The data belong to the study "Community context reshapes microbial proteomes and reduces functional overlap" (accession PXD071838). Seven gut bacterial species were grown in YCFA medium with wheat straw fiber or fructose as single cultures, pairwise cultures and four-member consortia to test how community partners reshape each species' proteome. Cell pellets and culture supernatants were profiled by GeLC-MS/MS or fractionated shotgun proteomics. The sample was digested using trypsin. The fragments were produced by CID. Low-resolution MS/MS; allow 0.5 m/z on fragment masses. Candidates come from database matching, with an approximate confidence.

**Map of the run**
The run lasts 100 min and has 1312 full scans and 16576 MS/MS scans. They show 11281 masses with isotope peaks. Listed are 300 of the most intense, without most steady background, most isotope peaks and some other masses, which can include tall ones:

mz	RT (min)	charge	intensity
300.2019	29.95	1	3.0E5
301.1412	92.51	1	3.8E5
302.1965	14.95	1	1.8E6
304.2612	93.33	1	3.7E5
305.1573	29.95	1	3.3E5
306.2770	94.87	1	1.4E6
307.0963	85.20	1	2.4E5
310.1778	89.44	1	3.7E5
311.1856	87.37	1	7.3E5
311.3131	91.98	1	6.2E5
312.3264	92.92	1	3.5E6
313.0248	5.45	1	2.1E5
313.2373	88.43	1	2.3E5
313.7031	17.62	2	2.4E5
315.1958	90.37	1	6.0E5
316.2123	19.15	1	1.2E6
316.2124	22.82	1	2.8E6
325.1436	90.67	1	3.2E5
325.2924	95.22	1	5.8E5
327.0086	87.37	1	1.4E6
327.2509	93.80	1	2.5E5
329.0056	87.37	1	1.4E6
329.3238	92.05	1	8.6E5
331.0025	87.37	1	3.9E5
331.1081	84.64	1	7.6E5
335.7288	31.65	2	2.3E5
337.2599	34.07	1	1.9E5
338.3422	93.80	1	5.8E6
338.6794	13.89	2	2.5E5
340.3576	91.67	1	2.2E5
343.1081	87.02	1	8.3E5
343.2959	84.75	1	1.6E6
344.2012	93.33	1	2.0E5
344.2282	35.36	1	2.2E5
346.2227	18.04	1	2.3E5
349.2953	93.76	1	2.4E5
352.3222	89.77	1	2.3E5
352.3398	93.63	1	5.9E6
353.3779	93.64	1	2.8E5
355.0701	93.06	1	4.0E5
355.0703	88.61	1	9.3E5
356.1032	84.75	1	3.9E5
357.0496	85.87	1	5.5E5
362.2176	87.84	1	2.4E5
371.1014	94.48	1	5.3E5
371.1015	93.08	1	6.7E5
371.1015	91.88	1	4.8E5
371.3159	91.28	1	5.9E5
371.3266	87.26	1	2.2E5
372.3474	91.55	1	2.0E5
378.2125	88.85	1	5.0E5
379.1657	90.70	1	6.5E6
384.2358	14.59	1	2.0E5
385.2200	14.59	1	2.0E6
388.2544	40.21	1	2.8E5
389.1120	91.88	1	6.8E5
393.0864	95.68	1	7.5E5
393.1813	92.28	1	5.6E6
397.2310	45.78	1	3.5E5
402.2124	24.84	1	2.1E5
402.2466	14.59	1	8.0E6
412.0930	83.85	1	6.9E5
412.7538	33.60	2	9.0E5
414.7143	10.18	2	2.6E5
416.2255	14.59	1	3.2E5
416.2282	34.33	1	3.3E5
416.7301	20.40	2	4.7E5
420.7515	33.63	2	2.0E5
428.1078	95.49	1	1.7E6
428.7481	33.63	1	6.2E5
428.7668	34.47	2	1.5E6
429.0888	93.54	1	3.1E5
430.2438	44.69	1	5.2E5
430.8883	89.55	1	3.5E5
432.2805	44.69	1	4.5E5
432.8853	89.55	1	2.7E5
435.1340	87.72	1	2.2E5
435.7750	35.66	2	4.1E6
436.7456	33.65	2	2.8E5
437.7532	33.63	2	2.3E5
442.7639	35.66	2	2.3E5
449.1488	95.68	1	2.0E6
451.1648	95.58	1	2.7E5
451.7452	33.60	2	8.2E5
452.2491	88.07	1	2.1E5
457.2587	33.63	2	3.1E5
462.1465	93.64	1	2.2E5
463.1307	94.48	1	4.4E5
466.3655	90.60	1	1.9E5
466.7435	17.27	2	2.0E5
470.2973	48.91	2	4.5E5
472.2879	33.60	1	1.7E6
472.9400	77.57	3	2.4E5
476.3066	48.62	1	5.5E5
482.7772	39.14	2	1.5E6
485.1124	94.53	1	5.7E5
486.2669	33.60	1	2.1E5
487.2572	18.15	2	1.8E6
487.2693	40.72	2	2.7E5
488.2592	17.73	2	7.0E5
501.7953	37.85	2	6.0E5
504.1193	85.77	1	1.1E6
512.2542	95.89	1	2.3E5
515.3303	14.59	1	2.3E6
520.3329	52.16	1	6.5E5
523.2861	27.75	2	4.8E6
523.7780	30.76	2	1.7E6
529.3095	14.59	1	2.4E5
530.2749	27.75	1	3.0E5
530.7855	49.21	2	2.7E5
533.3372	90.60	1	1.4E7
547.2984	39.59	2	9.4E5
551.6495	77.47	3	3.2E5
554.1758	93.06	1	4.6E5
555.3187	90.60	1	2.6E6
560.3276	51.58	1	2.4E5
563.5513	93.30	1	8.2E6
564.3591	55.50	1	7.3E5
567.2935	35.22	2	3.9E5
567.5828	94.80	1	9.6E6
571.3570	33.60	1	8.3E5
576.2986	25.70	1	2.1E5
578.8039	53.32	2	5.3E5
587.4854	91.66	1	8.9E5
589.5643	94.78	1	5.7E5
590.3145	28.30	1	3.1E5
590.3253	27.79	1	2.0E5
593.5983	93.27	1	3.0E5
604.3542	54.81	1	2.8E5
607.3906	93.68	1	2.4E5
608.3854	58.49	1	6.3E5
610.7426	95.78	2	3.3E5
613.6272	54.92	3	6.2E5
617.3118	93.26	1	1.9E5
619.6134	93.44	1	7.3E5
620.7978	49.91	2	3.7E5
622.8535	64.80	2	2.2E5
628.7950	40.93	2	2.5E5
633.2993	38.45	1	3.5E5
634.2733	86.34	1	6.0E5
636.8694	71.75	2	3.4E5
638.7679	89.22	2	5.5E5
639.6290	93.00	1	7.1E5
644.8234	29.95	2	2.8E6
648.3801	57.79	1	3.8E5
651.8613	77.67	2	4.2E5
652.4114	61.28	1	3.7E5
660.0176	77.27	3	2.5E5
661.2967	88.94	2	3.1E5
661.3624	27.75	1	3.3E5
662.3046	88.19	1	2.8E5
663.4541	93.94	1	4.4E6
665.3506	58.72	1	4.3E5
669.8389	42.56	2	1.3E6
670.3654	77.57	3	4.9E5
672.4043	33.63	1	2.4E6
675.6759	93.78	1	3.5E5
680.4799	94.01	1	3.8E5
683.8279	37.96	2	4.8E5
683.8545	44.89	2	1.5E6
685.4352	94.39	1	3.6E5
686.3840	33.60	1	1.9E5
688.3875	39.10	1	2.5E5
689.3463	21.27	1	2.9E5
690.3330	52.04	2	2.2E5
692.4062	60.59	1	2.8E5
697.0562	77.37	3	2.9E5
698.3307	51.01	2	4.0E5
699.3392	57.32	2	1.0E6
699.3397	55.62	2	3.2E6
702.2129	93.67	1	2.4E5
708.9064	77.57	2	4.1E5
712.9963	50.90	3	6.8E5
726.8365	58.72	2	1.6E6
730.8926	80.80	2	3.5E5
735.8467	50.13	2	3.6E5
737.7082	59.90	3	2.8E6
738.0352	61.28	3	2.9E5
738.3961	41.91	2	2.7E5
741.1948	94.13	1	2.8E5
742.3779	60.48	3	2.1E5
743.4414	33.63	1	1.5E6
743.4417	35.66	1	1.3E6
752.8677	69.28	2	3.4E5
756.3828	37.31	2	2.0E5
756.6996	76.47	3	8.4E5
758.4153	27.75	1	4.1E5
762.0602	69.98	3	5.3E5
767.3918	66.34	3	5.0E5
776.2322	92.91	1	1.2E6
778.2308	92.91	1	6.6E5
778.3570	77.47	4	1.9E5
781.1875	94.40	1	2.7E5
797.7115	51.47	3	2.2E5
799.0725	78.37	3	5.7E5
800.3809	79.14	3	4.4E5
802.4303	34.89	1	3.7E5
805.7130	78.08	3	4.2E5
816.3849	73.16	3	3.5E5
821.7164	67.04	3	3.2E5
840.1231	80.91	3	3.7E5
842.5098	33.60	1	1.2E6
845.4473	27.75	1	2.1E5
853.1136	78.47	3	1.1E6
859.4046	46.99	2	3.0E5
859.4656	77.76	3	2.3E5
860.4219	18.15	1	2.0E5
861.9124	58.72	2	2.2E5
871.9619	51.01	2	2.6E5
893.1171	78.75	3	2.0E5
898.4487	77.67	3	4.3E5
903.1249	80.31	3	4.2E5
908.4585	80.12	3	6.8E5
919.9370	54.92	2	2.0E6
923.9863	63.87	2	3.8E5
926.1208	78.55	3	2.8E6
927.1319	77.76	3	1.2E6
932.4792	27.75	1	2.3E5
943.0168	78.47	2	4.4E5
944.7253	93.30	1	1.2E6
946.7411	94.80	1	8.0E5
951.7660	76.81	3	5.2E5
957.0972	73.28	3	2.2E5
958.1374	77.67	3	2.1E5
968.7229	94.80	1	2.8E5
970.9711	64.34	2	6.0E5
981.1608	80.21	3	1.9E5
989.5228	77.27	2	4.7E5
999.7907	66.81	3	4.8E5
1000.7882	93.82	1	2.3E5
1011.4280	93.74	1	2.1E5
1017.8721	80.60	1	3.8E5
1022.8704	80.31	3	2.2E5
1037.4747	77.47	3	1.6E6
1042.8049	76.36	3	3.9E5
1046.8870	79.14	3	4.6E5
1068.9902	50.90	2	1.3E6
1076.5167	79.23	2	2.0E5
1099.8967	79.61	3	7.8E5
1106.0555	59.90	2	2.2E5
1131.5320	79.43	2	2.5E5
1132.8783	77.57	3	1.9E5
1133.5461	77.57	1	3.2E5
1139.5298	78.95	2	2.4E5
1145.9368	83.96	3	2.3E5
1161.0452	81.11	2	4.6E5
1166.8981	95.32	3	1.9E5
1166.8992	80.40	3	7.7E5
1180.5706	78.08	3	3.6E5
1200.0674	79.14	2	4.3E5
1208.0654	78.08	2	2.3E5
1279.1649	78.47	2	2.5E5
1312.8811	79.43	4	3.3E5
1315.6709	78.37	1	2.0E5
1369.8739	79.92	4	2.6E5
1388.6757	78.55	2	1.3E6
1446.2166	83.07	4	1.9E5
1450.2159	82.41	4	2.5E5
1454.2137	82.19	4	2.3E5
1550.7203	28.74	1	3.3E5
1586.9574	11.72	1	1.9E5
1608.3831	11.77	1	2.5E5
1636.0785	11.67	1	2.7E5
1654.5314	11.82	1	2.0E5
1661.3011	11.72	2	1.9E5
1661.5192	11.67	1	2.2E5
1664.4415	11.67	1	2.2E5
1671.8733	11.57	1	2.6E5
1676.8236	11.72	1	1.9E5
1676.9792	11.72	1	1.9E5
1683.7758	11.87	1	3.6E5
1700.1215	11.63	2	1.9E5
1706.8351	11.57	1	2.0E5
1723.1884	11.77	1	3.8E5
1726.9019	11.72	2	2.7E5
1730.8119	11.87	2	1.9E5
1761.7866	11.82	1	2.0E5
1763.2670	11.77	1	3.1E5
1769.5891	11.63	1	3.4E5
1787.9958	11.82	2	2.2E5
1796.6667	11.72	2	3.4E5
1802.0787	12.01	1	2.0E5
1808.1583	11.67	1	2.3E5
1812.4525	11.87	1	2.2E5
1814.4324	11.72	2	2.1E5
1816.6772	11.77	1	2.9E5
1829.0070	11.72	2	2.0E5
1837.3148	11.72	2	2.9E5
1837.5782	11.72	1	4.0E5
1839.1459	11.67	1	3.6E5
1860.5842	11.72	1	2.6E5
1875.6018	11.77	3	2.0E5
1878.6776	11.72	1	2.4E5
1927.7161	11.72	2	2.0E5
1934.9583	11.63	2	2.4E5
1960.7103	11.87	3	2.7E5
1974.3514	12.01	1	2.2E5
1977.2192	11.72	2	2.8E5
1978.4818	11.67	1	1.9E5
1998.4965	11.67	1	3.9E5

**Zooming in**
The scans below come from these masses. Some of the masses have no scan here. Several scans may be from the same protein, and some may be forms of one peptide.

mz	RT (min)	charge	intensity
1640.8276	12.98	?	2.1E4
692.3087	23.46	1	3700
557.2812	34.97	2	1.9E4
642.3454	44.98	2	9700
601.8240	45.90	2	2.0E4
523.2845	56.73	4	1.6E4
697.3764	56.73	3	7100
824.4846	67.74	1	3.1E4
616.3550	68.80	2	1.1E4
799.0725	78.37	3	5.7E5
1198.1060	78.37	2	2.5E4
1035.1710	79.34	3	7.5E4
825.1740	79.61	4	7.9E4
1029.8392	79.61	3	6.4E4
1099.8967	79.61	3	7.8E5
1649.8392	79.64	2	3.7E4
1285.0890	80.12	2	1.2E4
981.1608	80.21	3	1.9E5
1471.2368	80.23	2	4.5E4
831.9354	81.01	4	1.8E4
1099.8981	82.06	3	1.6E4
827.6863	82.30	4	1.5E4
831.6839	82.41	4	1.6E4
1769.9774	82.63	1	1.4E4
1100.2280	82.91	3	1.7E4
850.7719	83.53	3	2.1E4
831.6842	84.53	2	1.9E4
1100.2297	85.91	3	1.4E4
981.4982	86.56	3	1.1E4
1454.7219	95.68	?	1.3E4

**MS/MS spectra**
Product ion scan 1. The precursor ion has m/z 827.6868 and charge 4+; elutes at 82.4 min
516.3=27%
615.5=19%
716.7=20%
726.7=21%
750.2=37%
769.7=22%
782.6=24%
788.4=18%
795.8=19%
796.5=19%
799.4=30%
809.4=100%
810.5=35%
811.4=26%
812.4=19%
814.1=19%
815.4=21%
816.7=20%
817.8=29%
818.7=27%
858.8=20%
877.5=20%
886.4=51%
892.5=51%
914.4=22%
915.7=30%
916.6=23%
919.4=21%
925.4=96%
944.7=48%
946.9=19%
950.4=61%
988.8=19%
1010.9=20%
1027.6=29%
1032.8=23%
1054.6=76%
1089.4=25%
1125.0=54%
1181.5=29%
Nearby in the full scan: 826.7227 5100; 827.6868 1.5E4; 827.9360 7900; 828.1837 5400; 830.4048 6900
What each peak is: 516.3 y5, 615.5 y6, 816.7 y15++, 1032.8 b18++, 726.7 b19+++, 1125.0 b20++, 750.2 b20+++, 1181.5 b21++, 1054.6 b29+++, 799.4 y8-H2O, 1089.4 b19++ or b10-NH3
Top hit: VQVGEVEHPMVEGHFIQFIALETTVGAQIK picked at isotope +1 (0.75); alternatively VQ[Deamidated]VGEVEHPMVEGHFIQFIALETTVGAQIK (0.05); alternatively VQVGEVEHPMVEGHFIQ[Deamidated]FIALETTVGAQIK (0.05)
Protein: Desulfoferrodoxin (SAMN02745229_01306, A0A1M5XSY4, Butyrivibrio fibrisolvens)

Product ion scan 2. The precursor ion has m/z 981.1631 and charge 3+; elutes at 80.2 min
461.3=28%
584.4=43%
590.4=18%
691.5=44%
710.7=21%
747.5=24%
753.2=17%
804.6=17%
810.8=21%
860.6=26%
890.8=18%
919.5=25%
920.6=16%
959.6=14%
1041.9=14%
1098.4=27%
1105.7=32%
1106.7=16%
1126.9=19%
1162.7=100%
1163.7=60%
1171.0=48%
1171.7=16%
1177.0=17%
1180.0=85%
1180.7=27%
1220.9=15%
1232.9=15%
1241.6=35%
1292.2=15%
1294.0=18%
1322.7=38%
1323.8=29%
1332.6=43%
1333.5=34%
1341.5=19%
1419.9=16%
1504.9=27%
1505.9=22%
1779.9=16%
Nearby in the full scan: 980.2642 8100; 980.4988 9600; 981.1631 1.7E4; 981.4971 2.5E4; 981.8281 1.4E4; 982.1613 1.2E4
What each peak is: 461.3 y4, 590.4 y5, 691.5 y6, 804.6 y7, 1105.7 y10, 1162.7 y11, 1332.6 y13, 1419.9 y14, 710.7 y14++, 810.8 y16++, 1041.9 y20++, 1098.4 y21++, 1180.0 y22++, 584.4 b5, 747.5 b6, 860.6 b7, 1322.7 b11, 1779.9 b16, 890.8 b16++, 1177.0 b22++, 1241.6 b23++, 1341.5 b25++, 959.6 y9-NH3, 1504.9 b13-H2O, 753.2 b13-H2O++, 919.5 y8 or b17++, 1106.7 y10 13C, 1163.7 y11 13C, 1323.8 b11 13C, 1333.5 y13 13C, 1505.9 b13-H2O 13C
Top hit: DLQQVYLDSFLSISGIGEGDITETVNK (0.99)
Protein: Twitching motility protein PilT (SAMN02745229_01087, A0A1M5WPM0, Butyrivibrio fibrisolvens)

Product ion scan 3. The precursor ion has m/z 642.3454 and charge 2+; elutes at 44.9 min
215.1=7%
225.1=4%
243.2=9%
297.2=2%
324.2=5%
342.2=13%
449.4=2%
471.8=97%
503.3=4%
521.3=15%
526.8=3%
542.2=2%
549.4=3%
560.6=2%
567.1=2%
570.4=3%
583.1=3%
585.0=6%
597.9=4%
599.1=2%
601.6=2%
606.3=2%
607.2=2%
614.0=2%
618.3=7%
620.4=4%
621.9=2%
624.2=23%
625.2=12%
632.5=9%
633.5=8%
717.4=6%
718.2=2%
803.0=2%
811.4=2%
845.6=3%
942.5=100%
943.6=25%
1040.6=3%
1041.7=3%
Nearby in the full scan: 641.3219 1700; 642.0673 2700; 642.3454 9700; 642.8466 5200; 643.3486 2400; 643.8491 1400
What each peak is: 503.3 y5, 618.3 y6, 717.4 y7, 845.6 y9, 942.5 y10, 471.8 y10++, 521.3 y11++, 243.2 b2, 342.2 b3, 225.1 b2-H2O, 324.2 b3-H2O, 549.4 b6-H2O, 215.1 a2, 943.6 y10 13C
Top hit: ELVPGAVDGAVEK (0.99)
Protein: Desulfoferrodoxin (SAMN02745229_01306, A0A1M5XSY4, Butyrivibrio fibrisolvens)

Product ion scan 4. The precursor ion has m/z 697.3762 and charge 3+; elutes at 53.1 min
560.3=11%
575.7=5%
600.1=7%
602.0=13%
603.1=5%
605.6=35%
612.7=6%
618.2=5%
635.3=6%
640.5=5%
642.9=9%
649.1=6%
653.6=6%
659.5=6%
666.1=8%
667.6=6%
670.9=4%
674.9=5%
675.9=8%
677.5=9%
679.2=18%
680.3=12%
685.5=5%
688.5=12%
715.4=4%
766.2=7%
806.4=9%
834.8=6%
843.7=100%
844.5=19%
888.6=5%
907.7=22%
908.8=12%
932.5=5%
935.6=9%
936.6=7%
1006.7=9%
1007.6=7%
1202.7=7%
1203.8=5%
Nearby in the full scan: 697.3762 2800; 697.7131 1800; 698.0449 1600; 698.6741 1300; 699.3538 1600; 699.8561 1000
What each peak is: 560.3 y6, 659.5 y7, 806.4 y8, 935.6 y9, 1006.7 y10, 1202.7 y12, 602.0 y12++, 666.1 y13++, 843.7 y16++, 907.7 y17++, 605.6 y17+++, 888.6 b7, 642.9 b11++, 766.2 b13++, 936.6 y9 13C, 1007.6 y10 13C, 1203.8 y12 13C
Top hit: YLKPEEKPVAEFVVADGAK (0.99)
Protein: Desulfoferrodoxin (SAMN02745229_01306, A0A1M5XSY4, Butyrivibrio fibrisolvens)

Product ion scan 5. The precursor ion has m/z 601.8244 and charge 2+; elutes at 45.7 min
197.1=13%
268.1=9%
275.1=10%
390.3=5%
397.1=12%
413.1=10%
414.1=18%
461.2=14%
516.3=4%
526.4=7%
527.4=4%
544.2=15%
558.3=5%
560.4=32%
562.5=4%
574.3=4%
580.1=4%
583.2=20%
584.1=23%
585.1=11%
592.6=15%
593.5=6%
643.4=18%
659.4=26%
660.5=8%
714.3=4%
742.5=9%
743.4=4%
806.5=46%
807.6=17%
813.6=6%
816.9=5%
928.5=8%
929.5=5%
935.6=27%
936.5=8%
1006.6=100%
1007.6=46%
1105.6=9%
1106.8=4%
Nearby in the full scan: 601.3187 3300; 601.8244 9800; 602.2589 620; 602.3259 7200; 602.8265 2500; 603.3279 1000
Compared with scan 4, this peptide measures about 887.47 Da lighter. Shared peaks include that scan's y6, y7, y8, y9 and y10.
What each peak is: 275.1 y3, 390.3 y4, 461.2 y5, 560.4 y6, 659.4 y7, 806.5 y8, 935.6 y9, 1006.6 y10, 1105.6 y11, 197.1 b2, 268.1 b3, 397.1 b4, 544.2 b5, 643.4 b6, 742.5 b7, 813.6 b8, 928.5 b9, 526.4 b5-H2O, 516.3 a5, 592.6 precursor-H2O++, 660.5 y7 13C, 743.4 b7 13C, 807.6 y8 13C, 929.5 b9 13C, 936.5 y9 13C, 1007.6 y10 13C, 1106.8 y11 13C
Top hit: PVAEFVVADGAK (0.99)
Protein: Desulfoferrodoxin (SAMN02745229_01306, A0A1M5XSY4, Butyrivibrio fibrisolvens)

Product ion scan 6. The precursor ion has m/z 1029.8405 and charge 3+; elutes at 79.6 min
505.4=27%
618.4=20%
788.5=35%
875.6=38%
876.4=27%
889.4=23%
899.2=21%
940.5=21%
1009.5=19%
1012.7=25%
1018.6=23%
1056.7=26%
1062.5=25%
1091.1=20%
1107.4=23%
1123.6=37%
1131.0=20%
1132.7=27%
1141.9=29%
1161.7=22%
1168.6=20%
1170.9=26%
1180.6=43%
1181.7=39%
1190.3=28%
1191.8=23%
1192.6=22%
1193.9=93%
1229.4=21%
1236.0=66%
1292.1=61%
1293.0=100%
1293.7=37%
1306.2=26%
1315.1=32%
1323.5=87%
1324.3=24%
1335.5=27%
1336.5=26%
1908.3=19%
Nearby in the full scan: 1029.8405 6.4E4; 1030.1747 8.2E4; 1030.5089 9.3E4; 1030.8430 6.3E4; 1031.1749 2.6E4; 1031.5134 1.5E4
What each peak is: 505.4 y4, 618.4 y5, 788.5 y7, 875.6 y8, 1123.6 y10, 1180.6 y11, 1293.7 y12, 1323.5 y23++, 1062.5 b9, 1191.8 b10, 1056.7 b18++, 1107.4 b19++, 1236.0 b22++, 1292.1 b23++, 1335.5 b24++, 1141.9 b20-H2O++, 1181.7 y11 13C
Top hit: MIVVPEFM[Oxidation]VETPEEFIGFTSGIISQDR (0.50); alternatively M[Oxidation]IVVPEFMVETPEEFIGFTSGIISQDR (0.40)
Protein: Twitching motility protein PilT (SAMN02745229_01087, A0A1M5WPM0, Butyrivibrio fibrisolvens)

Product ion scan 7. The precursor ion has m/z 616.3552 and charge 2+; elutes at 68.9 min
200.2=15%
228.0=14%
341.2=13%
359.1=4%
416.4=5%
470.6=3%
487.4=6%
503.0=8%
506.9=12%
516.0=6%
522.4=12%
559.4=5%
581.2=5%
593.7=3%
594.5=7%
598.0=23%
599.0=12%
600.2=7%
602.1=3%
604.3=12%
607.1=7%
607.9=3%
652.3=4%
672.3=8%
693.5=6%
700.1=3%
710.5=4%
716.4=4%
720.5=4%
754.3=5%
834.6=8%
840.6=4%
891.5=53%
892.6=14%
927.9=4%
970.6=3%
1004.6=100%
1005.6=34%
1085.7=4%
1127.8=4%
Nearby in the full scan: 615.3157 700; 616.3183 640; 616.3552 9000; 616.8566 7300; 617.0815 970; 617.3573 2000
What each peak is: 522.4 y4, 720.5 y6, 834.6 y7, 891.5 y8, 1004.6 y9, 503.0 y9++, 559.4 y10++, 228.0 b2, 341.2 b3, 710.5 b7, 970.6 b9, 1085.7 b10, 604.3 y5-NH3, 594.5 b6-NH3, 693.5 b7-NH3, 840.6 b8-NH3, 200.2 a2, 892.6 y8 13C, 1005.6 y9 13C
Top hit: NILGNVVFLDK (0.99)
Protein: Twitching motility protein PilT (SAMN02745229_01087, A0A1M5WPM0, Butyrivibrio fibrisolvens)

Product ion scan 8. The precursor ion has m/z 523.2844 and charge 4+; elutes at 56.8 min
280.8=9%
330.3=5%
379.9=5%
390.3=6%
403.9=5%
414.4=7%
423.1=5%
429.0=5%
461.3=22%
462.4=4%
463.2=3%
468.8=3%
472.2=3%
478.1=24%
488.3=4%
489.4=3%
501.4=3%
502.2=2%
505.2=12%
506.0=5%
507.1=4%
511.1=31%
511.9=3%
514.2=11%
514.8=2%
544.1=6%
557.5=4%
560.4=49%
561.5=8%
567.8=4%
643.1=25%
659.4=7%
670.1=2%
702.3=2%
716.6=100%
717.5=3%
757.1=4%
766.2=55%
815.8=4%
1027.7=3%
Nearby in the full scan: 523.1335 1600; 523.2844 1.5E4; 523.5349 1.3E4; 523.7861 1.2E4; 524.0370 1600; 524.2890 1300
The same neutral mass as scan 4, in a different charge state, but 4 min later. Recurring here: scan 4's b13++, y6 and y7.
What each peak is: 390.3 y4, 461.3 y5, 560.4 y6, 280.8 y6++, 659.4 y7, 330.3 y7++, 403.9 y8++, 716.6 b12++, 478.1 b12+++, 766.2 b13++, 511.1 b13+++, 505.2 b13-H2O+++, 462.4 y5 13C, 561.5 y6 13C
Top hit: YLKPEEKPVAEFVVADGAK (0.90)
Protein: Desulfoferrodoxin (SAMN02745229_01306, A0A1M5XSY4, Butyrivibrio fibrisolvens)

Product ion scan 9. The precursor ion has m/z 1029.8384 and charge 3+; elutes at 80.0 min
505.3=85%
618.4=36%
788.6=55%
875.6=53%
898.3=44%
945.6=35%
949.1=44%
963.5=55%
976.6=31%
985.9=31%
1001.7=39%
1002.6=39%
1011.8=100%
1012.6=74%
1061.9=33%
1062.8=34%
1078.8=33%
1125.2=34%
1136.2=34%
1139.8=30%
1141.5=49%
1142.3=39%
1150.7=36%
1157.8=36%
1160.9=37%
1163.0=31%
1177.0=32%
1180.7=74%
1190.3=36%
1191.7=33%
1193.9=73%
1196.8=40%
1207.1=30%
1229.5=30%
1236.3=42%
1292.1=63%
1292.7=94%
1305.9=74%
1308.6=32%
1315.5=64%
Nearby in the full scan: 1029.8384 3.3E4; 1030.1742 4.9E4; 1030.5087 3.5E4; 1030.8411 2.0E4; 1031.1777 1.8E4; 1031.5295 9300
What each peak is: 505.3 y4, 618.4 y5, 788.6 y7, 875.6 y8, 976.6 y9, 1180.7 y11, 949.1 y17++, 963.5 b8, 1191.7 b10, 1292.7 b11, 1150.7 b20++, 945.6 b8-H2O or b16-H2O++
Top hit: MIVVPEFM[Oxidation]VETPEEFIGFTSGIISQDR (0.50); alternatively M[Oxidation]IVVPEFMVETPEEFIGFTSGIISQDR (0.40)
Protein: Twitching motility protein PilT (SAMN02745229_01087, A0A1M5WPM0, Butyrivibrio fibrisolvens)

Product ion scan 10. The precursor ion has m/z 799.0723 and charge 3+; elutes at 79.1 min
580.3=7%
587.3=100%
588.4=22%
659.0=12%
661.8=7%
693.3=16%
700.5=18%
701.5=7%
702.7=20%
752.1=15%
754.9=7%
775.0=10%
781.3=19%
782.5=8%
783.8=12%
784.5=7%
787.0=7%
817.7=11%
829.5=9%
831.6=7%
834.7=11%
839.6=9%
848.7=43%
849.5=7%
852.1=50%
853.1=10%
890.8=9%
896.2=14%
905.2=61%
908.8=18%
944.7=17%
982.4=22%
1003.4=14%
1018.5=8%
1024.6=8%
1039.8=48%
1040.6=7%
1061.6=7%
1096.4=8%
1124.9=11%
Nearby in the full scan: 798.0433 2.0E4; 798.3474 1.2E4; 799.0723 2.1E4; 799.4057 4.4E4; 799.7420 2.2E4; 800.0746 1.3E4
What each peak is: 587.3 y5, 700.5 y6, 829.5 y7, 659.0 y11++, 702.7 y12++, 752.1 y13++, 852.1 y15++, 908.8 y16++, 982.4 y17++, 1039.8 y18++, 1096.4 y19++, 1124.9 y20++, 580.3 b5, 693.3 b6, 661.8 b12++, 783.8 b14++, 848.7 b15++, 905.2 b16++, 775.0 b14-H2O++, 839.6 b15-H2O++, 896.2 b16-H2O++, 944.7 y8 or b17-H2O++, 588.4 y5 13C, 701.5 y6 13C
Top hit: FGIDFILSVSKDEDELPESVR (0.99)
Protein: Twitching motility protein PilT (SAMN02745229_01087, A0A1M5WPM0, Butyrivibrio fibrisolvens)

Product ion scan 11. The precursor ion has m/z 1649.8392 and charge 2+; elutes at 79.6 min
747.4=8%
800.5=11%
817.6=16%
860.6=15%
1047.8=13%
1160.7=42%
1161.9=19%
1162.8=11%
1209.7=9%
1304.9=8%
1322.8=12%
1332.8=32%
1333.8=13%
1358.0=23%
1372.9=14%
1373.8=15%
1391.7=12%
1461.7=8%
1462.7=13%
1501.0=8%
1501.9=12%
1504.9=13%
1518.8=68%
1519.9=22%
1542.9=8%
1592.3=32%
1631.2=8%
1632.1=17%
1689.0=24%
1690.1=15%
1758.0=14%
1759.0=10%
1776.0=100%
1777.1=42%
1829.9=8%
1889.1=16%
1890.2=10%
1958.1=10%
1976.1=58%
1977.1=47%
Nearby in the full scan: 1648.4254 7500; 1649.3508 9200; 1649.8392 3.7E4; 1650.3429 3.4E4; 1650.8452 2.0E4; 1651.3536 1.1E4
What each peak is: 817.6 y7, 1047.8 y9, 1160.7 y10, 1332.8 y12, 1461.7 y13, 1518.8 y14, 1632.1 y15, 1689.0 y16, 1776.0 y17, 1889.1 y18, 1976.1 y19, 1358.0 y25++, 1592.3 y29++, 747.4 b6, 860.6 b7, 1209.7 b10, 1322.8 b11, 800.5 y7-NH3, 1501.0 y14-H2O, 1501.9 y14-NH3, 1758.0 y17-H2O, 1958.1 y19-H2O, 1304.9 b11-H2O, 1391.7 b12-H2O, 1504.9 b13-H2O, 1333.8 y12 13C, 1519.9 y14 13C, 1690.1 y16 13C, 1777.1 y17 13C, 1890.2 y18 13C, 1977.1 y19 13C
Top hit: DLQQVYLDSFLSISGIGEGDITETVNKLDK picked at isotope +1 (0.99)
Protein: Twitching motility protein PilT (SAMN02745229_01087, A0A1M5WPM0, Butyrivibrio fibrisolvens)

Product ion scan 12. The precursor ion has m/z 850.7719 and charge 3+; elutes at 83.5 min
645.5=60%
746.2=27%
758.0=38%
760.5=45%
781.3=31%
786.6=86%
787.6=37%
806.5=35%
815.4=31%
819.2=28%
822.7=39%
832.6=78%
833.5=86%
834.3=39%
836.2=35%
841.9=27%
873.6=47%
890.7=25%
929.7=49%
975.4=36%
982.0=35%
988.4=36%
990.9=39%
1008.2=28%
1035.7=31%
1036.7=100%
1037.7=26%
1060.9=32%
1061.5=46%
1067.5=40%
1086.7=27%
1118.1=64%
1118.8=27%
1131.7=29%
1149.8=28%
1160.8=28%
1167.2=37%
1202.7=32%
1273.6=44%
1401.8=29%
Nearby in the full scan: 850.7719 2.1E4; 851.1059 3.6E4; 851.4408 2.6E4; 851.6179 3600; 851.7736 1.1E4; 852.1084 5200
What each peak is: 645.5 y7, 760.5 y8, 873.6 y9, 1036.7 y10, 1149.8 y11, 781.3 y16++, 1118.1 y22++, 1160.8 b11, 1401.8 b14, 758.0 b15++, 982.0 b19++, 1067.5 b21++, 1167.2 b23++, 1202.7 b24++, 1061.5 b10 or y21++, 1131.7 b22++ or y11-H2O, 1037.7 y10 13C
Top hit: DSIISDVMEAVIGAIYIDGGIEAAK (0.90)
Protein: Ribonuclease 3 (rnc, A0A1M5TAP3, Butyrivibrio fibrisolvens)

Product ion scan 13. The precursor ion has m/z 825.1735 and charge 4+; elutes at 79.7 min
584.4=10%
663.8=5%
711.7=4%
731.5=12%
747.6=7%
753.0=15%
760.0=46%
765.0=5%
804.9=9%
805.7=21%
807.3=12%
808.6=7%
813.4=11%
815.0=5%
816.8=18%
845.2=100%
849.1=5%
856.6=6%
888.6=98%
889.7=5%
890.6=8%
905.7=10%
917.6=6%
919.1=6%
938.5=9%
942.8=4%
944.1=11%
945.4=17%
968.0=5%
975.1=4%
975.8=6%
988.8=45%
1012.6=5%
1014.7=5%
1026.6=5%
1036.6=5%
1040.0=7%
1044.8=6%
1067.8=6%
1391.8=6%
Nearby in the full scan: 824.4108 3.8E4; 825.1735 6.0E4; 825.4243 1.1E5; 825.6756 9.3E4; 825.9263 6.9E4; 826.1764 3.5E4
Relative to scan 2, the neutral mass is about 356.20 Da heavier. The peaks in common include that scan's b5, b6 and b16++. Moved by the same mass, divided by the ion's charge: scan 2's y14++ to 888.6 (y17++ here), y16++ to 988.8 (y19++ here).
What each peak is: 731.5 y13++, 760.0 y14++, 816.8 y15++, 845.2 y16++, 888.6 y17++, 945.4 y18++, 988.8 y19++, 905.7 y25+++, 584.4 b5, 747.6 b6, 805.7 b14++, 890.6 b16++, 919.1 b17++, 1391.8 b12-H2O
Top hit: DLQQVYLDSFLSISGIGEGDITETVNKLDK (0.90)
Protein: Twitching motility protein PilT (SAMN02745229_01087, A0A1M5WPM0, Butyrivibrio fibrisolvens)

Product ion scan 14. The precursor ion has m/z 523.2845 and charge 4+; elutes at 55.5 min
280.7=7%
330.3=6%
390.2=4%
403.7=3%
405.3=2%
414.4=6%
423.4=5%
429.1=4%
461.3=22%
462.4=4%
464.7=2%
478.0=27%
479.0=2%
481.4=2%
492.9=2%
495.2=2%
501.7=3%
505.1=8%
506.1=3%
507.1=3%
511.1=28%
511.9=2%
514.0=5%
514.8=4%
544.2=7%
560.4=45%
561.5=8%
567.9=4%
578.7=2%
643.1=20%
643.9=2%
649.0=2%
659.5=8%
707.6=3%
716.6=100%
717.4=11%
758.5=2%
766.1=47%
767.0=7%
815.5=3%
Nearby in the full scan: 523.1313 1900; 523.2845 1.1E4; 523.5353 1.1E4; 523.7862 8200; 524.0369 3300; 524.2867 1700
Same precursor as scan 8. Shared peaks include that scan's b12++, b12+++, b13++, b13+++, y4, y5, y6 and y7.
What each peak is: 390.2 y4, 461.3 y5, 560.4 y6, 659.5 y7, 405.3 b3, 716.6 b12++, 478.0 b12+++, 766.1 b13++, 511.1 b13+++, 815.5 b14++, 505.1 b13-H2O+++, 462.4 y5 13C, 561.5 y6 13C
Top hit: YLKPEEKPVAEFVVADGAK (0.99)
Protein: Desulfoferrodoxin (SAMN02745229_01306, A0A1M5XSY4, Butyrivibrio fibrisolvens)

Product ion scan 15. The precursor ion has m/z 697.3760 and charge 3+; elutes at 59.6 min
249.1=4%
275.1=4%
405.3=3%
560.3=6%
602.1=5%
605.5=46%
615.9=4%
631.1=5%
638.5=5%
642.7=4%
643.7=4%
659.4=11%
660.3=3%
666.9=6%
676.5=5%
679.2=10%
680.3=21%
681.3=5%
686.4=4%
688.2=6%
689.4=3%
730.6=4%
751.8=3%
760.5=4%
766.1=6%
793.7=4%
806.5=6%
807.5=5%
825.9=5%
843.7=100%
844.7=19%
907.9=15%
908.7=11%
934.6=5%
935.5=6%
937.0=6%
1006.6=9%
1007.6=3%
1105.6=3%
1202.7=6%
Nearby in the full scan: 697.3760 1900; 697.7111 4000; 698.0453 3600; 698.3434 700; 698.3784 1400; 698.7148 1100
The same precursor as scan 4, but 6 min later. Recurring here: that scan's y8, y9, y10, y12, y12++, y16++, y17++ and y17+++.
What each peak is: 275.1 y3, 560.3 y6, 659.4 y7, 806.5 y8, 935.5 y9, 1006.6 y10, 1105.6 y11, 1202.7 y12, 602.1 y12++, 730.6 y14++, 843.7 y16++, 907.9 y17++, 605.5 y17+++, 405.3 b3, 760.5 b6, 766.1 b13++, 937.0 b17++, 660.3 y7 13C, 1007.6 y10 13C
Top hit: YLKPEEKPVAEFVVADGAK (0.99)
Protein: Desulfoferrodoxin (SAMN02745229_01306, A0A1M5XSY4, Butyrivibrio fibrisolvens)

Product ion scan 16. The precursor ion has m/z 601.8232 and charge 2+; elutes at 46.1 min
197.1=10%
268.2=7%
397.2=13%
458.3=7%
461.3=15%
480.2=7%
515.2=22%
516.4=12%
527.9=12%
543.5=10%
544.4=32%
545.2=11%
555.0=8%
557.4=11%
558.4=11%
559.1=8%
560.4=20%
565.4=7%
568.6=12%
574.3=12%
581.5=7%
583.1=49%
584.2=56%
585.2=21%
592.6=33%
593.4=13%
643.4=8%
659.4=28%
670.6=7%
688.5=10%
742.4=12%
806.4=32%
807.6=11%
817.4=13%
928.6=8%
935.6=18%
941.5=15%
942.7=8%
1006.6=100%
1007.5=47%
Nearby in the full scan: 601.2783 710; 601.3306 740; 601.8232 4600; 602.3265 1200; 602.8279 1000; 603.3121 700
Same precursor as scan 5 and at about the same time. Shared peaks include that scan's b7, b9, y5, y6, y7, y8, y9 and y10.
What each peak is: 461.3 y5, 560.4 y6, 659.4 y7, 806.4 y8, 935.6 y9, 1006.6 y10, 197.1 b2, 268.2 b3, 397.2 b4, 544.4 b5, 643.4 b6, 742.4 b7, 928.6 b9, 592.6 precursor-H2O++, 807.6 y8 13C, 1007.5 y10 13C
Top hit: PVAEFVVADGAK (0.99)
Protein: Desulfoferrodoxin (SAMN02745229_01306, A0A1M5XSY4, Butyrivibrio fibrisolvens)

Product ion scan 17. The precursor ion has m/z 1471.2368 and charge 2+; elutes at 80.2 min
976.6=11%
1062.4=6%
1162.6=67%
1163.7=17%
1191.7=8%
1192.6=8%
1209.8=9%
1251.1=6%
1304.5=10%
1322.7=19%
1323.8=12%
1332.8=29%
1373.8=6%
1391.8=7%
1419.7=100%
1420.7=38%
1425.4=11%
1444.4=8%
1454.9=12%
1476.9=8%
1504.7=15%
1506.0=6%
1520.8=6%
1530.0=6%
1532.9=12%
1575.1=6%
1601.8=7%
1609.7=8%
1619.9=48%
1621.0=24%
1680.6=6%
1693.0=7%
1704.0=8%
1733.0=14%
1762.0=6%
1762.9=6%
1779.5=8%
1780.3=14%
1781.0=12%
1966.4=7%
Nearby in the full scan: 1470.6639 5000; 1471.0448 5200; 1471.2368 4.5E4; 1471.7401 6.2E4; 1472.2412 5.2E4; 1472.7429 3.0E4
Same neutral mass as scan 2, at another charge and at about the same time. Recurring here: that scan's b11, y11, y13 and y14.
What each peak is: 976.6 y9, 1162.6 y11, 1332.8 y13, 1419.7 y14, 1532.9 y15, 1619.9 y16, 1733.0 y17, 1062.4 b9, 1209.8 b10, 1322.7 b11, 1609.7 b14, 1601.8 y16-H2O, 1191.7 b10-H2O, 1304.5 b11-H2O, 1391.8 b12-H2O, 1504.7 b13-H2O, 1506.0 b13-NH3, 1762.0 b16-H2O, 1163.7 y11 13C, 1323.8 b11 13C, 1420.7 y14 13C, 1621.0 y16 13C
Top hit: DLQQVYLDSFLSISGIGEGDITETVNK (0.90)
Protein: Twitching motility protein PilT (SAMN02745229_01087, A0A1M5WPM0, Butyrivibrio fibrisolvens)

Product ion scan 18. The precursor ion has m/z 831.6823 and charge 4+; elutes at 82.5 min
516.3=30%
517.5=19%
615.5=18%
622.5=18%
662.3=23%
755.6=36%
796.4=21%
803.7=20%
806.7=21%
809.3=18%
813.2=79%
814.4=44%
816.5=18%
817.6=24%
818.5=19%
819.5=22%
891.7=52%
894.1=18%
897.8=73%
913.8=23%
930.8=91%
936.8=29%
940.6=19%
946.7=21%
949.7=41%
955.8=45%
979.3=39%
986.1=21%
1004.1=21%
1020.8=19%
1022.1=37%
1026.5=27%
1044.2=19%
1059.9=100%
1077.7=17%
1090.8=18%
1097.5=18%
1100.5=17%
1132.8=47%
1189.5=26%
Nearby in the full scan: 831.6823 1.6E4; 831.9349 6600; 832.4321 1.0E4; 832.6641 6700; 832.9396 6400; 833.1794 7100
What each peak is: 516.3 y5, 615.5 y6, 817.6 y8, 946.7 y9, 1059.9 y10, 622.5 y12++, 816.5 y15++, 1097.5 b19++, 1132.8 b20++, 755.6 b20+++, 1189.5 b21++, 936.8 b25+++, 955.8 b26+++, 979.3 b27+++, 1022.1 b28+++, 894.1 b16-H2O++
Top hit: VQVGEVEHPM[Oxidation]VEGHFIQFIALETTVGAQIK picked at isotope +1 (0.40); alternatively VQ[Deamidated]VGEVEHPM[Oxidation]VEGHFIQFIALETTVGAQIK (0.25); alternatively VQVGEVEHPM[Oxidation]VEGHFIQ[Deamidated]FIALETTVGAQIK (0.15)
Protein: Desulfoferrodoxin (SAMN02745229_01306, A0A1M5XSY4, Butyrivibrio fibrisolvens), if the peptide is right

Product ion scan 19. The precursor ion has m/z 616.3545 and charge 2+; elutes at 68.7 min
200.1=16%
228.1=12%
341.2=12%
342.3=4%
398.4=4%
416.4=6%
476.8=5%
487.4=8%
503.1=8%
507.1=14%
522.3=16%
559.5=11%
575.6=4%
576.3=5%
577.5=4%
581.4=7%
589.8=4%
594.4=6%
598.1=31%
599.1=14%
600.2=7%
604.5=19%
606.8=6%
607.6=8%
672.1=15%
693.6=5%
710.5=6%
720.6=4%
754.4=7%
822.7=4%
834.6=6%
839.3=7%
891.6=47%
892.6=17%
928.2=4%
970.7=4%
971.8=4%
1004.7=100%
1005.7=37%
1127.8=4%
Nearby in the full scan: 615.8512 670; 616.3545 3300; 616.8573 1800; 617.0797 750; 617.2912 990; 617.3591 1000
The same precursor as scan 7 and at about the same time. Recurring here: that scan's b7, b9, y4, y7, y8, y9, y9++ and y10++.
What each peak is: 522.3 y4, 834.6 y7, 891.6 y8, 1004.7 y9, 503.1 y9++, 559.5 y10++, 228.1 b2, 341.2 b3, 398.4 b4, 710.5 b7, 970.7 b9, 594.4 b6-NH3, 200.1 a2, 607.6 precursor-H2O++, 892.6 y8 13C, 1005.7 y9 13C
Top hit: NILGNVVFLDK (0.99)
Protein: Twitching motility protein PilT (SAMN02745229_01087, A0A1M5WPM0, Butyrivibrio fibrisolvens)

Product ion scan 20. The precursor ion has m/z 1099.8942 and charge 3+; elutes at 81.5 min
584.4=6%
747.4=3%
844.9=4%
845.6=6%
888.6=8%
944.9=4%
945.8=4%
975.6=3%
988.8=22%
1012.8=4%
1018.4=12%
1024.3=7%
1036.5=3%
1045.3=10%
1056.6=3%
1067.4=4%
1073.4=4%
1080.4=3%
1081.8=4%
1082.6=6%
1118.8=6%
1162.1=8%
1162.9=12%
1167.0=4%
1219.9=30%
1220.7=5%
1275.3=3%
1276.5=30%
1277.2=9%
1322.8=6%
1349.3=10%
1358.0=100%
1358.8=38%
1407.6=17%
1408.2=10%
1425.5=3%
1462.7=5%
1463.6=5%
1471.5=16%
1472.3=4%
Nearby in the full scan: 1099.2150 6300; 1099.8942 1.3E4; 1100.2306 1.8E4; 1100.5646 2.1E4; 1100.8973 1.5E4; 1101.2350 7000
The same neutral mass as scan 13, at another charge, but 2 min later. Recurring here: scan 13's b5, b6, y16++, y17++, y18++ and y19++.
What each peak is: 844.9 y16++, 888.6 y17++, 944.9 y18++, 988.8 y19++, 1045.3 y20++, 1118.8 y21++, 1162.1 y22++, 1219.9 y23++, 1276.5 y24++, 1358.0 y25++, 1407.6 y26++, 1471.5 y27++, 584.4 b5, 747.4 b6, 975.6 b8, 1322.8 b11
Top hit: DLQQVYLDSFLSISGIGEGDITETVNKLDK (0.90)
Protein: Twitching motility protein PilT (SAMN02745229_01087, A0A1M5WPM0, Butyrivibrio fibrisolvens)

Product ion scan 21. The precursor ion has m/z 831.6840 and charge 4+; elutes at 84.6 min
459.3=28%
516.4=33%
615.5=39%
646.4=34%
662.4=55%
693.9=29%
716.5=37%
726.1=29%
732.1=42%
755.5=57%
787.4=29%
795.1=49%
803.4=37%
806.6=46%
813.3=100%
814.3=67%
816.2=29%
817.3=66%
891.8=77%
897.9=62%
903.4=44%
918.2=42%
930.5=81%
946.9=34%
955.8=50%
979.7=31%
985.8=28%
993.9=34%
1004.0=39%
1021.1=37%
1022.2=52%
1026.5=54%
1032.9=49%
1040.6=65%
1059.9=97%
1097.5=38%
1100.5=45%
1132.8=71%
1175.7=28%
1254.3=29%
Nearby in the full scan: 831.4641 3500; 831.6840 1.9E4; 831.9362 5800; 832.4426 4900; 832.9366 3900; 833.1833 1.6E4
What each peak is: 459.3 y4, 516.4 y5, 615.5 y6, 716.5 y7, 1032.9 y28+++, 903.4 b16++, 1040.6 b18++, 1097.5 b19++, 732.1 b19+++, 1132.8 b20++, 955.8 b26+++, 1022.2 b28+++, 787.4 b21-H2O+++, 726.1 b19-H2O+++ or b19-NH3+++, 816.2 y22+++ or y15++, 1059.9 y10 or b29+++
Top hit: VQVGEVEHPM[Oxidation]VEGHFIQFIALETTVGAQIK picked at isotope +1 (0.75); alternatively VQ[Deamidated]VGEVEHPM[Oxidation]VEGHFIQFIALETTVGAQIK (0.10)
Protein: Desulfoferrodoxin (SAMN02745229_01306, A0A1M5XSY4, Butyrivibrio fibrisolvens)

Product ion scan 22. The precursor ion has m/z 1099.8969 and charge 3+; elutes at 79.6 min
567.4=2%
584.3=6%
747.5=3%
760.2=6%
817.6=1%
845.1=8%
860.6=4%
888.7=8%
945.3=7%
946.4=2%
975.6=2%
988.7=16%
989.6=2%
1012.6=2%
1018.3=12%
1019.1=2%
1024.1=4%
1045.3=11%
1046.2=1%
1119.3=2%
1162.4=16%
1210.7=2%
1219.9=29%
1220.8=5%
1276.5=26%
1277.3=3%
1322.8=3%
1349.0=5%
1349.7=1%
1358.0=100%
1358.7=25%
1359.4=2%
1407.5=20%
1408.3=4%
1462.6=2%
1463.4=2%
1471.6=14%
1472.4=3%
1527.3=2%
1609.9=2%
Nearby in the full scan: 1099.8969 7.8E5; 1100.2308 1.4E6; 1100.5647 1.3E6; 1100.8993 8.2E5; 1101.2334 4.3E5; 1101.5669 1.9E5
The same neutral mass as scan 13, in a different charge state and at about the same time. The peaks in common include that scan's b5, b6, y14++, y16++, y17++, y18++ and y19++.
What each peak is: 817.6 y7, 760.2 y14++, 845.1 y16++, 888.7 y17++, 945.3 y18++, 988.7 y19++, 1045.3 y20++, 1162.4 y22++, 1219.9 y23++, 1276.5 y24++, 1358.0 y25++, 1407.5 y26++, 1471.6 y27++, 1024.1 y28+++, 584.3 b5, 747.5 b6, 860.6 b7, 975.6 b8, 1322.8 b11, 1609.9 b14, 1210.7 y23-H2O++, 1349.0 y25-H2O++, 1018.3 y28-H2O+++ or y28-NH3+++
Top hit: DLQQVYLDSFLSISGIGEGDITETVNKLDK (0.99)
Protein: Twitching motility protein PilT (SAMN02745229_01087, A0A1M5WPM0, Butyrivibrio fibrisolvens)

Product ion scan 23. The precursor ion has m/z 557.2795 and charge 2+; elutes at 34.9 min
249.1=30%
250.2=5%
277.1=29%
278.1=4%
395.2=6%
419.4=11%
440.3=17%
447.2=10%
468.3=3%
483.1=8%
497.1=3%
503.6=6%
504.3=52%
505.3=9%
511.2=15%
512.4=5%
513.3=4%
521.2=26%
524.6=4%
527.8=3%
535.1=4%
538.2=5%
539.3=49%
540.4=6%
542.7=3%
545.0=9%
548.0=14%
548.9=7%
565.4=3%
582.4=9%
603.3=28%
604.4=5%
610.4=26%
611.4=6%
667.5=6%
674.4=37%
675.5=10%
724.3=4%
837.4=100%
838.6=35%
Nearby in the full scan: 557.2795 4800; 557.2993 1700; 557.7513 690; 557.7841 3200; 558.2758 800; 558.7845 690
What each peak is: 447.2 y4, 504.3 y5, 603.3 y6, 674.4 y7, 837.4 y8, 419.4 y8++, 277.1 b2, 440.3 b3, 511.2 b4, 610.4 b5, 667.5 b6, 724.3 b7, 249.1 a2, 582.4 a5, 505.3 y5 13C, 512.4 b4 13C, 604.4 y6 13C, 611.4 b5 13C, 675.5 y7 13C
Top hit: YLYAVGGNEK (0.99)
Protein: Xylose transport system permease protein XylH (SAMN02745229_00829, A0A1M5V1J1, Butyrivibrio fibrisolvens)

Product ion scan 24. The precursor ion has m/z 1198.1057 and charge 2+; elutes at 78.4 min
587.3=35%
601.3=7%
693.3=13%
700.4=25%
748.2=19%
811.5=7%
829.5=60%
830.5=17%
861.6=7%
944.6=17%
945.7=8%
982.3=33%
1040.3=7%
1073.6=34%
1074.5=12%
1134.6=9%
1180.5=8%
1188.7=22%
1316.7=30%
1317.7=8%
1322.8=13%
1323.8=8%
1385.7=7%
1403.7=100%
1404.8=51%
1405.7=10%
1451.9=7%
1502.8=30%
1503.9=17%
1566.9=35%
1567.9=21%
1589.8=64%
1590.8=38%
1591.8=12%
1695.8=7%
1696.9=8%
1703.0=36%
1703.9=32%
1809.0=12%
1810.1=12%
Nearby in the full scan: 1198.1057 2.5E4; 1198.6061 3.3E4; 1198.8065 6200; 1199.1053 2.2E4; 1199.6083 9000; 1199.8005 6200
The same neutral mass as scan 10, in a different charge state. The peaks in common include that scan's b6, y5, y6, y7 and y17++.
What each peak is: 587.3 y5, 700.4 y6, 829.5 y7, 944.6 y8, 1073.6 y9, 1188.7 y10, 1316.7 y11, 1403.7 y12, 1502.8 y13, 1589.8 y14, 1703.0 y15, 982.3 y17++, 693.3 b6, 1322.8 b12, 1451.9 b13, 1566.9 b14, 1695.8 b15, 1809.0 b16, 811.5 y7-H2O, 1385.7 y12-H2O, 830.5 y7 13C, 945.7 y8 13C, 1074.5 y9 13C, 1317.7 y11 13C, 1323.8 b12 13C, 1404.8 y12 13C, 1503.9 y13 13C, 1567.9 b14 13C, 1590.8 y14 13C, 1696.9 b15 13C, 1703.9 y15 13C, 1810.1 b16 13C
Top hit: FGIDFILSVSKDEDELPESVR (0.99)
Protein: Twitching motility protein PilT (SAMN02745229_01087, A0A1M5WPM0, Butyrivibrio fibrisolvens)

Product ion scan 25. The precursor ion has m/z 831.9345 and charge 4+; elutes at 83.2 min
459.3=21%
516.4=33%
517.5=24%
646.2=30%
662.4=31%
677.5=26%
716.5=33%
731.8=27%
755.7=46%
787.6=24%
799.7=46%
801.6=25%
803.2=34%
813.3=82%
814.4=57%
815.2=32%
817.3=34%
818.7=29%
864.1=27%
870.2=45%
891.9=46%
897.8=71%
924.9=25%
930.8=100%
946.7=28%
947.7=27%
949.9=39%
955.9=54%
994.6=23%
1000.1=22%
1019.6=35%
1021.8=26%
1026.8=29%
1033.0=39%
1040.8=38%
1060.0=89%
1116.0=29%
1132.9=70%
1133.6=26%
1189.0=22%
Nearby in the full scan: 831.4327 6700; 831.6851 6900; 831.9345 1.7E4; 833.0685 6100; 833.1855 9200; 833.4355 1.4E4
What each peak is: 459.3 y4, 516.4 y5, 716.5 y7, 946.7 y9, 1033.0 y28+++, 1040.8 b18++, 731.8 b19+++, 1132.9 b20++, 755.7 b20+++, 1189.0 b21++, 870.2 b23+++, 955.9 b26+++, 1060.0 b29+++ or y10
Top hit: VQVGEVEHPM[Oxidation]VEGHFIQFIALETTVGAQIK picked at isotope +2 (0.85)
Protein: Desulfoferrodoxin (SAMN02745229_01306, A0A1M5XSY4, Butyrivibrio fibrisolvens)

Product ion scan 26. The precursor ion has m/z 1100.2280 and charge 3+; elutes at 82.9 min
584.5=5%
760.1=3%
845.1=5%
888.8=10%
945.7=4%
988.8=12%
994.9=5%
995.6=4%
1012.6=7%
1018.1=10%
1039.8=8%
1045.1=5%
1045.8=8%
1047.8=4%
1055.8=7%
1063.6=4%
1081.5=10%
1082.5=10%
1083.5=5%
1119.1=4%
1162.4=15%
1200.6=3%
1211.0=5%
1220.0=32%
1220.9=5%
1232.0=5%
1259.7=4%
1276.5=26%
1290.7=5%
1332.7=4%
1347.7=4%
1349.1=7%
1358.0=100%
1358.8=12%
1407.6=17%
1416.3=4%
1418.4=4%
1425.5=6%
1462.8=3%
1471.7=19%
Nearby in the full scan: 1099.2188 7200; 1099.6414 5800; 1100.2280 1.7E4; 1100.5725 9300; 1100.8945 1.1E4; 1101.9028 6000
What each peak is: nothing assigned
Top hit: none found

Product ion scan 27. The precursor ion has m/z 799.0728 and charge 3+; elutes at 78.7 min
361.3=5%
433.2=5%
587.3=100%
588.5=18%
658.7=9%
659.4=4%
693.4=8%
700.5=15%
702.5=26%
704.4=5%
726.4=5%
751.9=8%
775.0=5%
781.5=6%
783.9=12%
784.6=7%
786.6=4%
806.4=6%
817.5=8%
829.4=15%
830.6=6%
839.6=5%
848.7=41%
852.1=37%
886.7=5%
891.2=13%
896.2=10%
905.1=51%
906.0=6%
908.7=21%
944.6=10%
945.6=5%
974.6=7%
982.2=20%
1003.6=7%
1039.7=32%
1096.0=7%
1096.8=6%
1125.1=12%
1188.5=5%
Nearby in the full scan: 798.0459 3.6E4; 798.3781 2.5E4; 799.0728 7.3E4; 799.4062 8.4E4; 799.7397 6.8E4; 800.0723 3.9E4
The same neutral mass as scan 24, in a different charge state and at about the same time. Shared peaks include that scan's b6, y5, y6, y7, y8, y10 and y17++.
What each peak is: 361.3 y3, 587.3 y5, 700.5 y6, 829.4 y7, 944.6 y8, 1188.5 y10, 658.7 y11++, 702.5 y12++, 751.9 y13++, 852.1 y15++, 908.7 y16++, 982.2 y17++, 1039.7 y18++, 1096.0 y19++, 433.2 b4, 693.4 b6, 806.4 b7, 726.4 b13++, 783.9 b14++, 848.7 b15++, 905.1 b16++, 786.6 y14-H2O++, 974.6 b9-H2O, 775.0 b14-H2O++, 839.6 b15-H2O++, 896.2 b16-H2O++, 588.5 y5 13C, 830.6 y7 13C, 945.6 y8 13C
Top hit: FGIDFILSVSKDEDELPESVR (0.99)
Protein: Twitching motility protein PilT (SAMN02745229_01087, A0A1M5WPM0, Butyrivibrio fibrisolvens)

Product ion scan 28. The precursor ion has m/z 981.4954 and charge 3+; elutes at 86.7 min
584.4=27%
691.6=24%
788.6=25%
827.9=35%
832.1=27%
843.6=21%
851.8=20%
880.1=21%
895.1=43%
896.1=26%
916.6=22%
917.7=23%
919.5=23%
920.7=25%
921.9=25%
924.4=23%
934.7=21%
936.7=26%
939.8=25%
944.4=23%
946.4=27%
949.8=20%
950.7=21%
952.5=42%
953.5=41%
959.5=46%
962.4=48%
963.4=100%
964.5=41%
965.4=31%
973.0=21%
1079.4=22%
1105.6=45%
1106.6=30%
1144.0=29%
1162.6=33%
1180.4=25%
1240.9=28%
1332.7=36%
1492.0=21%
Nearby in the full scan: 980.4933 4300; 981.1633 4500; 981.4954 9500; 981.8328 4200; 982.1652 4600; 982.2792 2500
What each peak is: 691.6 y6, 919.5 y8, 1105.6 y10, 1162.6 y11, 1332.7 y13, 584.4 b5, 843.6 b7-NH3, 1106.6 y10 13C
Top hit: DLQQVYLDSFLSISGIGEGDITETVNK picked at isotope +1 (0.60)
Protein: Twitching motility protein PilT (SAMN02745229_01087, A0A1M5WPM0, Butyrivibrio fibrisolvens), if the peptide is right

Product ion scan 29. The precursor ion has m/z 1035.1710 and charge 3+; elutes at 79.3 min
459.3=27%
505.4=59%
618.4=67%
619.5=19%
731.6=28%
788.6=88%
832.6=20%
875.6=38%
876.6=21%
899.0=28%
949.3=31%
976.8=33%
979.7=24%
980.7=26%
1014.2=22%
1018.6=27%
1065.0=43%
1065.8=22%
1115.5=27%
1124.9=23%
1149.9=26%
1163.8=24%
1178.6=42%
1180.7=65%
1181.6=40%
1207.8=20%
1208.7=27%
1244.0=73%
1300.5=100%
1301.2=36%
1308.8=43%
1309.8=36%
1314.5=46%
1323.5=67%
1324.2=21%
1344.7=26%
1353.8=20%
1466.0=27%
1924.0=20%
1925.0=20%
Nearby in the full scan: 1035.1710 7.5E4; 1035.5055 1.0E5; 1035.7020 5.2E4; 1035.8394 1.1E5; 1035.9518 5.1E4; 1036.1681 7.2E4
What each peak is: 505.4 y4, 618.4 y5, 731.6 y6, 788.6 y7, 875.6 y8, 976.8 y9, 1180.7 y11, 949.3 y17++, 1323.5 y23++, 459.3 b4, 979.7 b8, 1207.8 b10, 1308.8 b11, 1924.0 b16, 1115.5 b19++, 1244.0 b22++, 1300.5 b23++, 1149.9 b20-H2O++, 832.6 b7 or b14++, 619.5 y5 13C, 876.6 y8 13C, 1181.6 y11 13C, 1309.8 b11 13C, 1925.0 b16 13C
Top hit: M[Oxidation]IVVPEFM[Oxidation]VETPEEFIGFTSGIISQDR (0.90)
Protein: Twitching motility protein PilT (SAMN02745229_01087, A0A1M5WPM0, Butyrivibrio fibrisolvens)

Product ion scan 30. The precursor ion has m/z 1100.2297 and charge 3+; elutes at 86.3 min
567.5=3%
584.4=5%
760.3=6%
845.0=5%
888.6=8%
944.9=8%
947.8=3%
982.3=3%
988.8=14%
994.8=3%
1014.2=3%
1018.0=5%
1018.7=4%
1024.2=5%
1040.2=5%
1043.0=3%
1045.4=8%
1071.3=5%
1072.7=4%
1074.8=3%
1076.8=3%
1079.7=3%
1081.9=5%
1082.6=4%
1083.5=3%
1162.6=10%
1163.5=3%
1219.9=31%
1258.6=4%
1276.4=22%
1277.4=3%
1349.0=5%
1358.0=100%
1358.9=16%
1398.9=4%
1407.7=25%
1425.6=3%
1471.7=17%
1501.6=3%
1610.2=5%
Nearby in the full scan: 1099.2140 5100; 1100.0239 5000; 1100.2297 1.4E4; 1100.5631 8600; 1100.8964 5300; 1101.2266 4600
What each peak is: 845.0 y16++, 888.6 y17++, 944.9 y18++, 988.8 y19++, 1162.6 y22++, 1219.9 y23++, 1276.4 y24++, 1358.0 y25++, 1407.7 y26++, 1471.7 y27++, 584.4 b5, 1258.6 y11-NH3
Top hit: DLQQVYLDSFLSISGIGEGDITETVNKLDK picked at isotope +1 (0.55); alternatively DLQQVYLDSFLSISGIGEGDITETVN[Deamidated]KLDK (0.15)
Protein: Twitching motility protein PilT (SAMN02745229_01087, A0A1M5WPM0, Butyrivibrio fibrisolvens), if the peptide is right

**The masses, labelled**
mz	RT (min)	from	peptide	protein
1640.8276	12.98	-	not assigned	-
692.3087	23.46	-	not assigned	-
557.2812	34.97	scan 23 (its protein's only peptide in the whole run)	YLYAVGGNEK	Xylose transport system permease protein XylH (A0A1M5V1J1) (rests on one peptide)
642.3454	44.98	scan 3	ELVPGAVDGAVEK	Desulfoferrodoxin (A0A1M5XSY4)
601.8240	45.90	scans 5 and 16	PVAEFVVADGAK	Desulfoferrodoxin (A0A1M5XSY4)
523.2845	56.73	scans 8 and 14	YLKPEEKPVAEFVVADGAK	Desulfoferrodoxin (A0A1M5XSY4)
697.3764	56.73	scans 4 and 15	YLKPEEKPVAEFVVADGAK	Desulfoferrodoxin (A0A1M5XSY4)
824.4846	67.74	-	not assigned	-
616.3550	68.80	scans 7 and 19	NILGNVVFLDK	Twitching motility protein PilT (A0A1M5WPM0)
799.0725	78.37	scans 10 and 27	FGIDFILSVSKDEDELPESVR	Twitching motility protein PilT (A0A1M5WPM0)
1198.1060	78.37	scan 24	FGIDFILSVSKDEDELPESVR	Twitching motility protein PilT (A0A1M5WPM0)
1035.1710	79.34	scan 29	M[Oxidation]IVVPEFM[Oxidation]VETPEEFIGFTSGIISQDR	Twitching motility protein PilT (A0A1M5WPM0)
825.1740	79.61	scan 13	DLQQVYLDSFLSISGIGEGDITETVNKLDK	Twitching motility protein PilT (A0A1M5WPM0)
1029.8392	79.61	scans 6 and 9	MIVVPEFM[Oxidation]VETPEEFIGFTSGIISQDR (site uncertain)	Twitching motility protein PilT (A0A1M5WPM0)
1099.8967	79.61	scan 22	DLQQVYLDSFLSISGIGEGDITETVNKLDK	Twitching motility protein PilT (A0A1M5WPM0)
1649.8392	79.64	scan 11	DLQQVYLDSFLSISGIGEGDITETVNKLDK picked at isotope +1	Twitching motility protein PilT (A0A1M5WPM0)
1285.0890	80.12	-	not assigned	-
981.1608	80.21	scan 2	DLQQVYLDSFLSISGIGEGDITETVNK	Twitching motility protein PilT (A0A1M5WPM0)
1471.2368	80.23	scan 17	DLQQVYLDSFLSISGIGEGDITETVNK	Twitching motility protein PilT (A0A1M5WPM0)
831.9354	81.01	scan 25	VQVGEVEHPM[Oxidation]VEGHFIQFIALETTVGAQIK picked at isotope +2	Desulfoferrodoxin (A0A1M5XSY4)
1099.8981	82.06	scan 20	DLQQVYLDSFLSISGIGEGDITETVNKLDK	Twitching motility protein PilT (A0A1M5WPM0)
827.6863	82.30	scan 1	VQVGEVEHPMVEGHFIQFIALETTVGAQIK picked at isotope +1 (uncertain)	Desulfoferrodoxin (A0A1M5XSY4)
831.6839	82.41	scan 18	VQVGEVEHPM[Oxidation]VEGHFIQFIALETTVGAQIK picked at isotope +1 (only a guess)	Desulfoferrodoxin (A0A1M5XSY4), if the peptide is right
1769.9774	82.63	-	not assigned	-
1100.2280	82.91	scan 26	not assigned	-
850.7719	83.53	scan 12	DSIISDVMEAVIGAIYIDGGIEAAK	rnc
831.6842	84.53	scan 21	VQVGEVEHPM[Oxidation]VEGHFIQFIALETTVGAQIK picked at isotope +1 (uncertain)	Desulfoferrodoxin (A0A1M5XSY4)
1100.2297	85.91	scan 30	DLQQVYLDSFLSISGIGEGDITETVNKLDK picked at isotope +1 (uncertain)	Twitching motility protein PilT (A0A1M5WPM0), if the peptide is right
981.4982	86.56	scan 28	DLQQVYLDSFLSISGIGEGDITETVNK picked at isotope +1 (uncertain)	Twitching motility protein PilT (A0A1M5WPM0), if the peptide is right
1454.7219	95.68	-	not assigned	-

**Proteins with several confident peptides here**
- Scans 1, 3, 4, 5, 8, 14, 15, 16, 21 and 25: 4 peptides of Desulfoferrodoxin (SAMN02745229_01306, A0A1M5XSY4, Butyrivibrio fibrisolvens). These scans cover residues 32-44 and 58-106 of its 124 residues. Scan 18 may belong here too.
- Scans 2, 6, 7, 9, 10, 11, 13, 17, 19, 20, 22, 24, 27 and 29: 5 peptides of Twitching motility protein PilT (SAMN02745229_01087, A0A1M5WPM0, Butyrivibrio fibrisolvens). These scans cover residues 27-37, 51-107 and 112-132 of its 139 residues. Scans 28 and 30 may belong here too.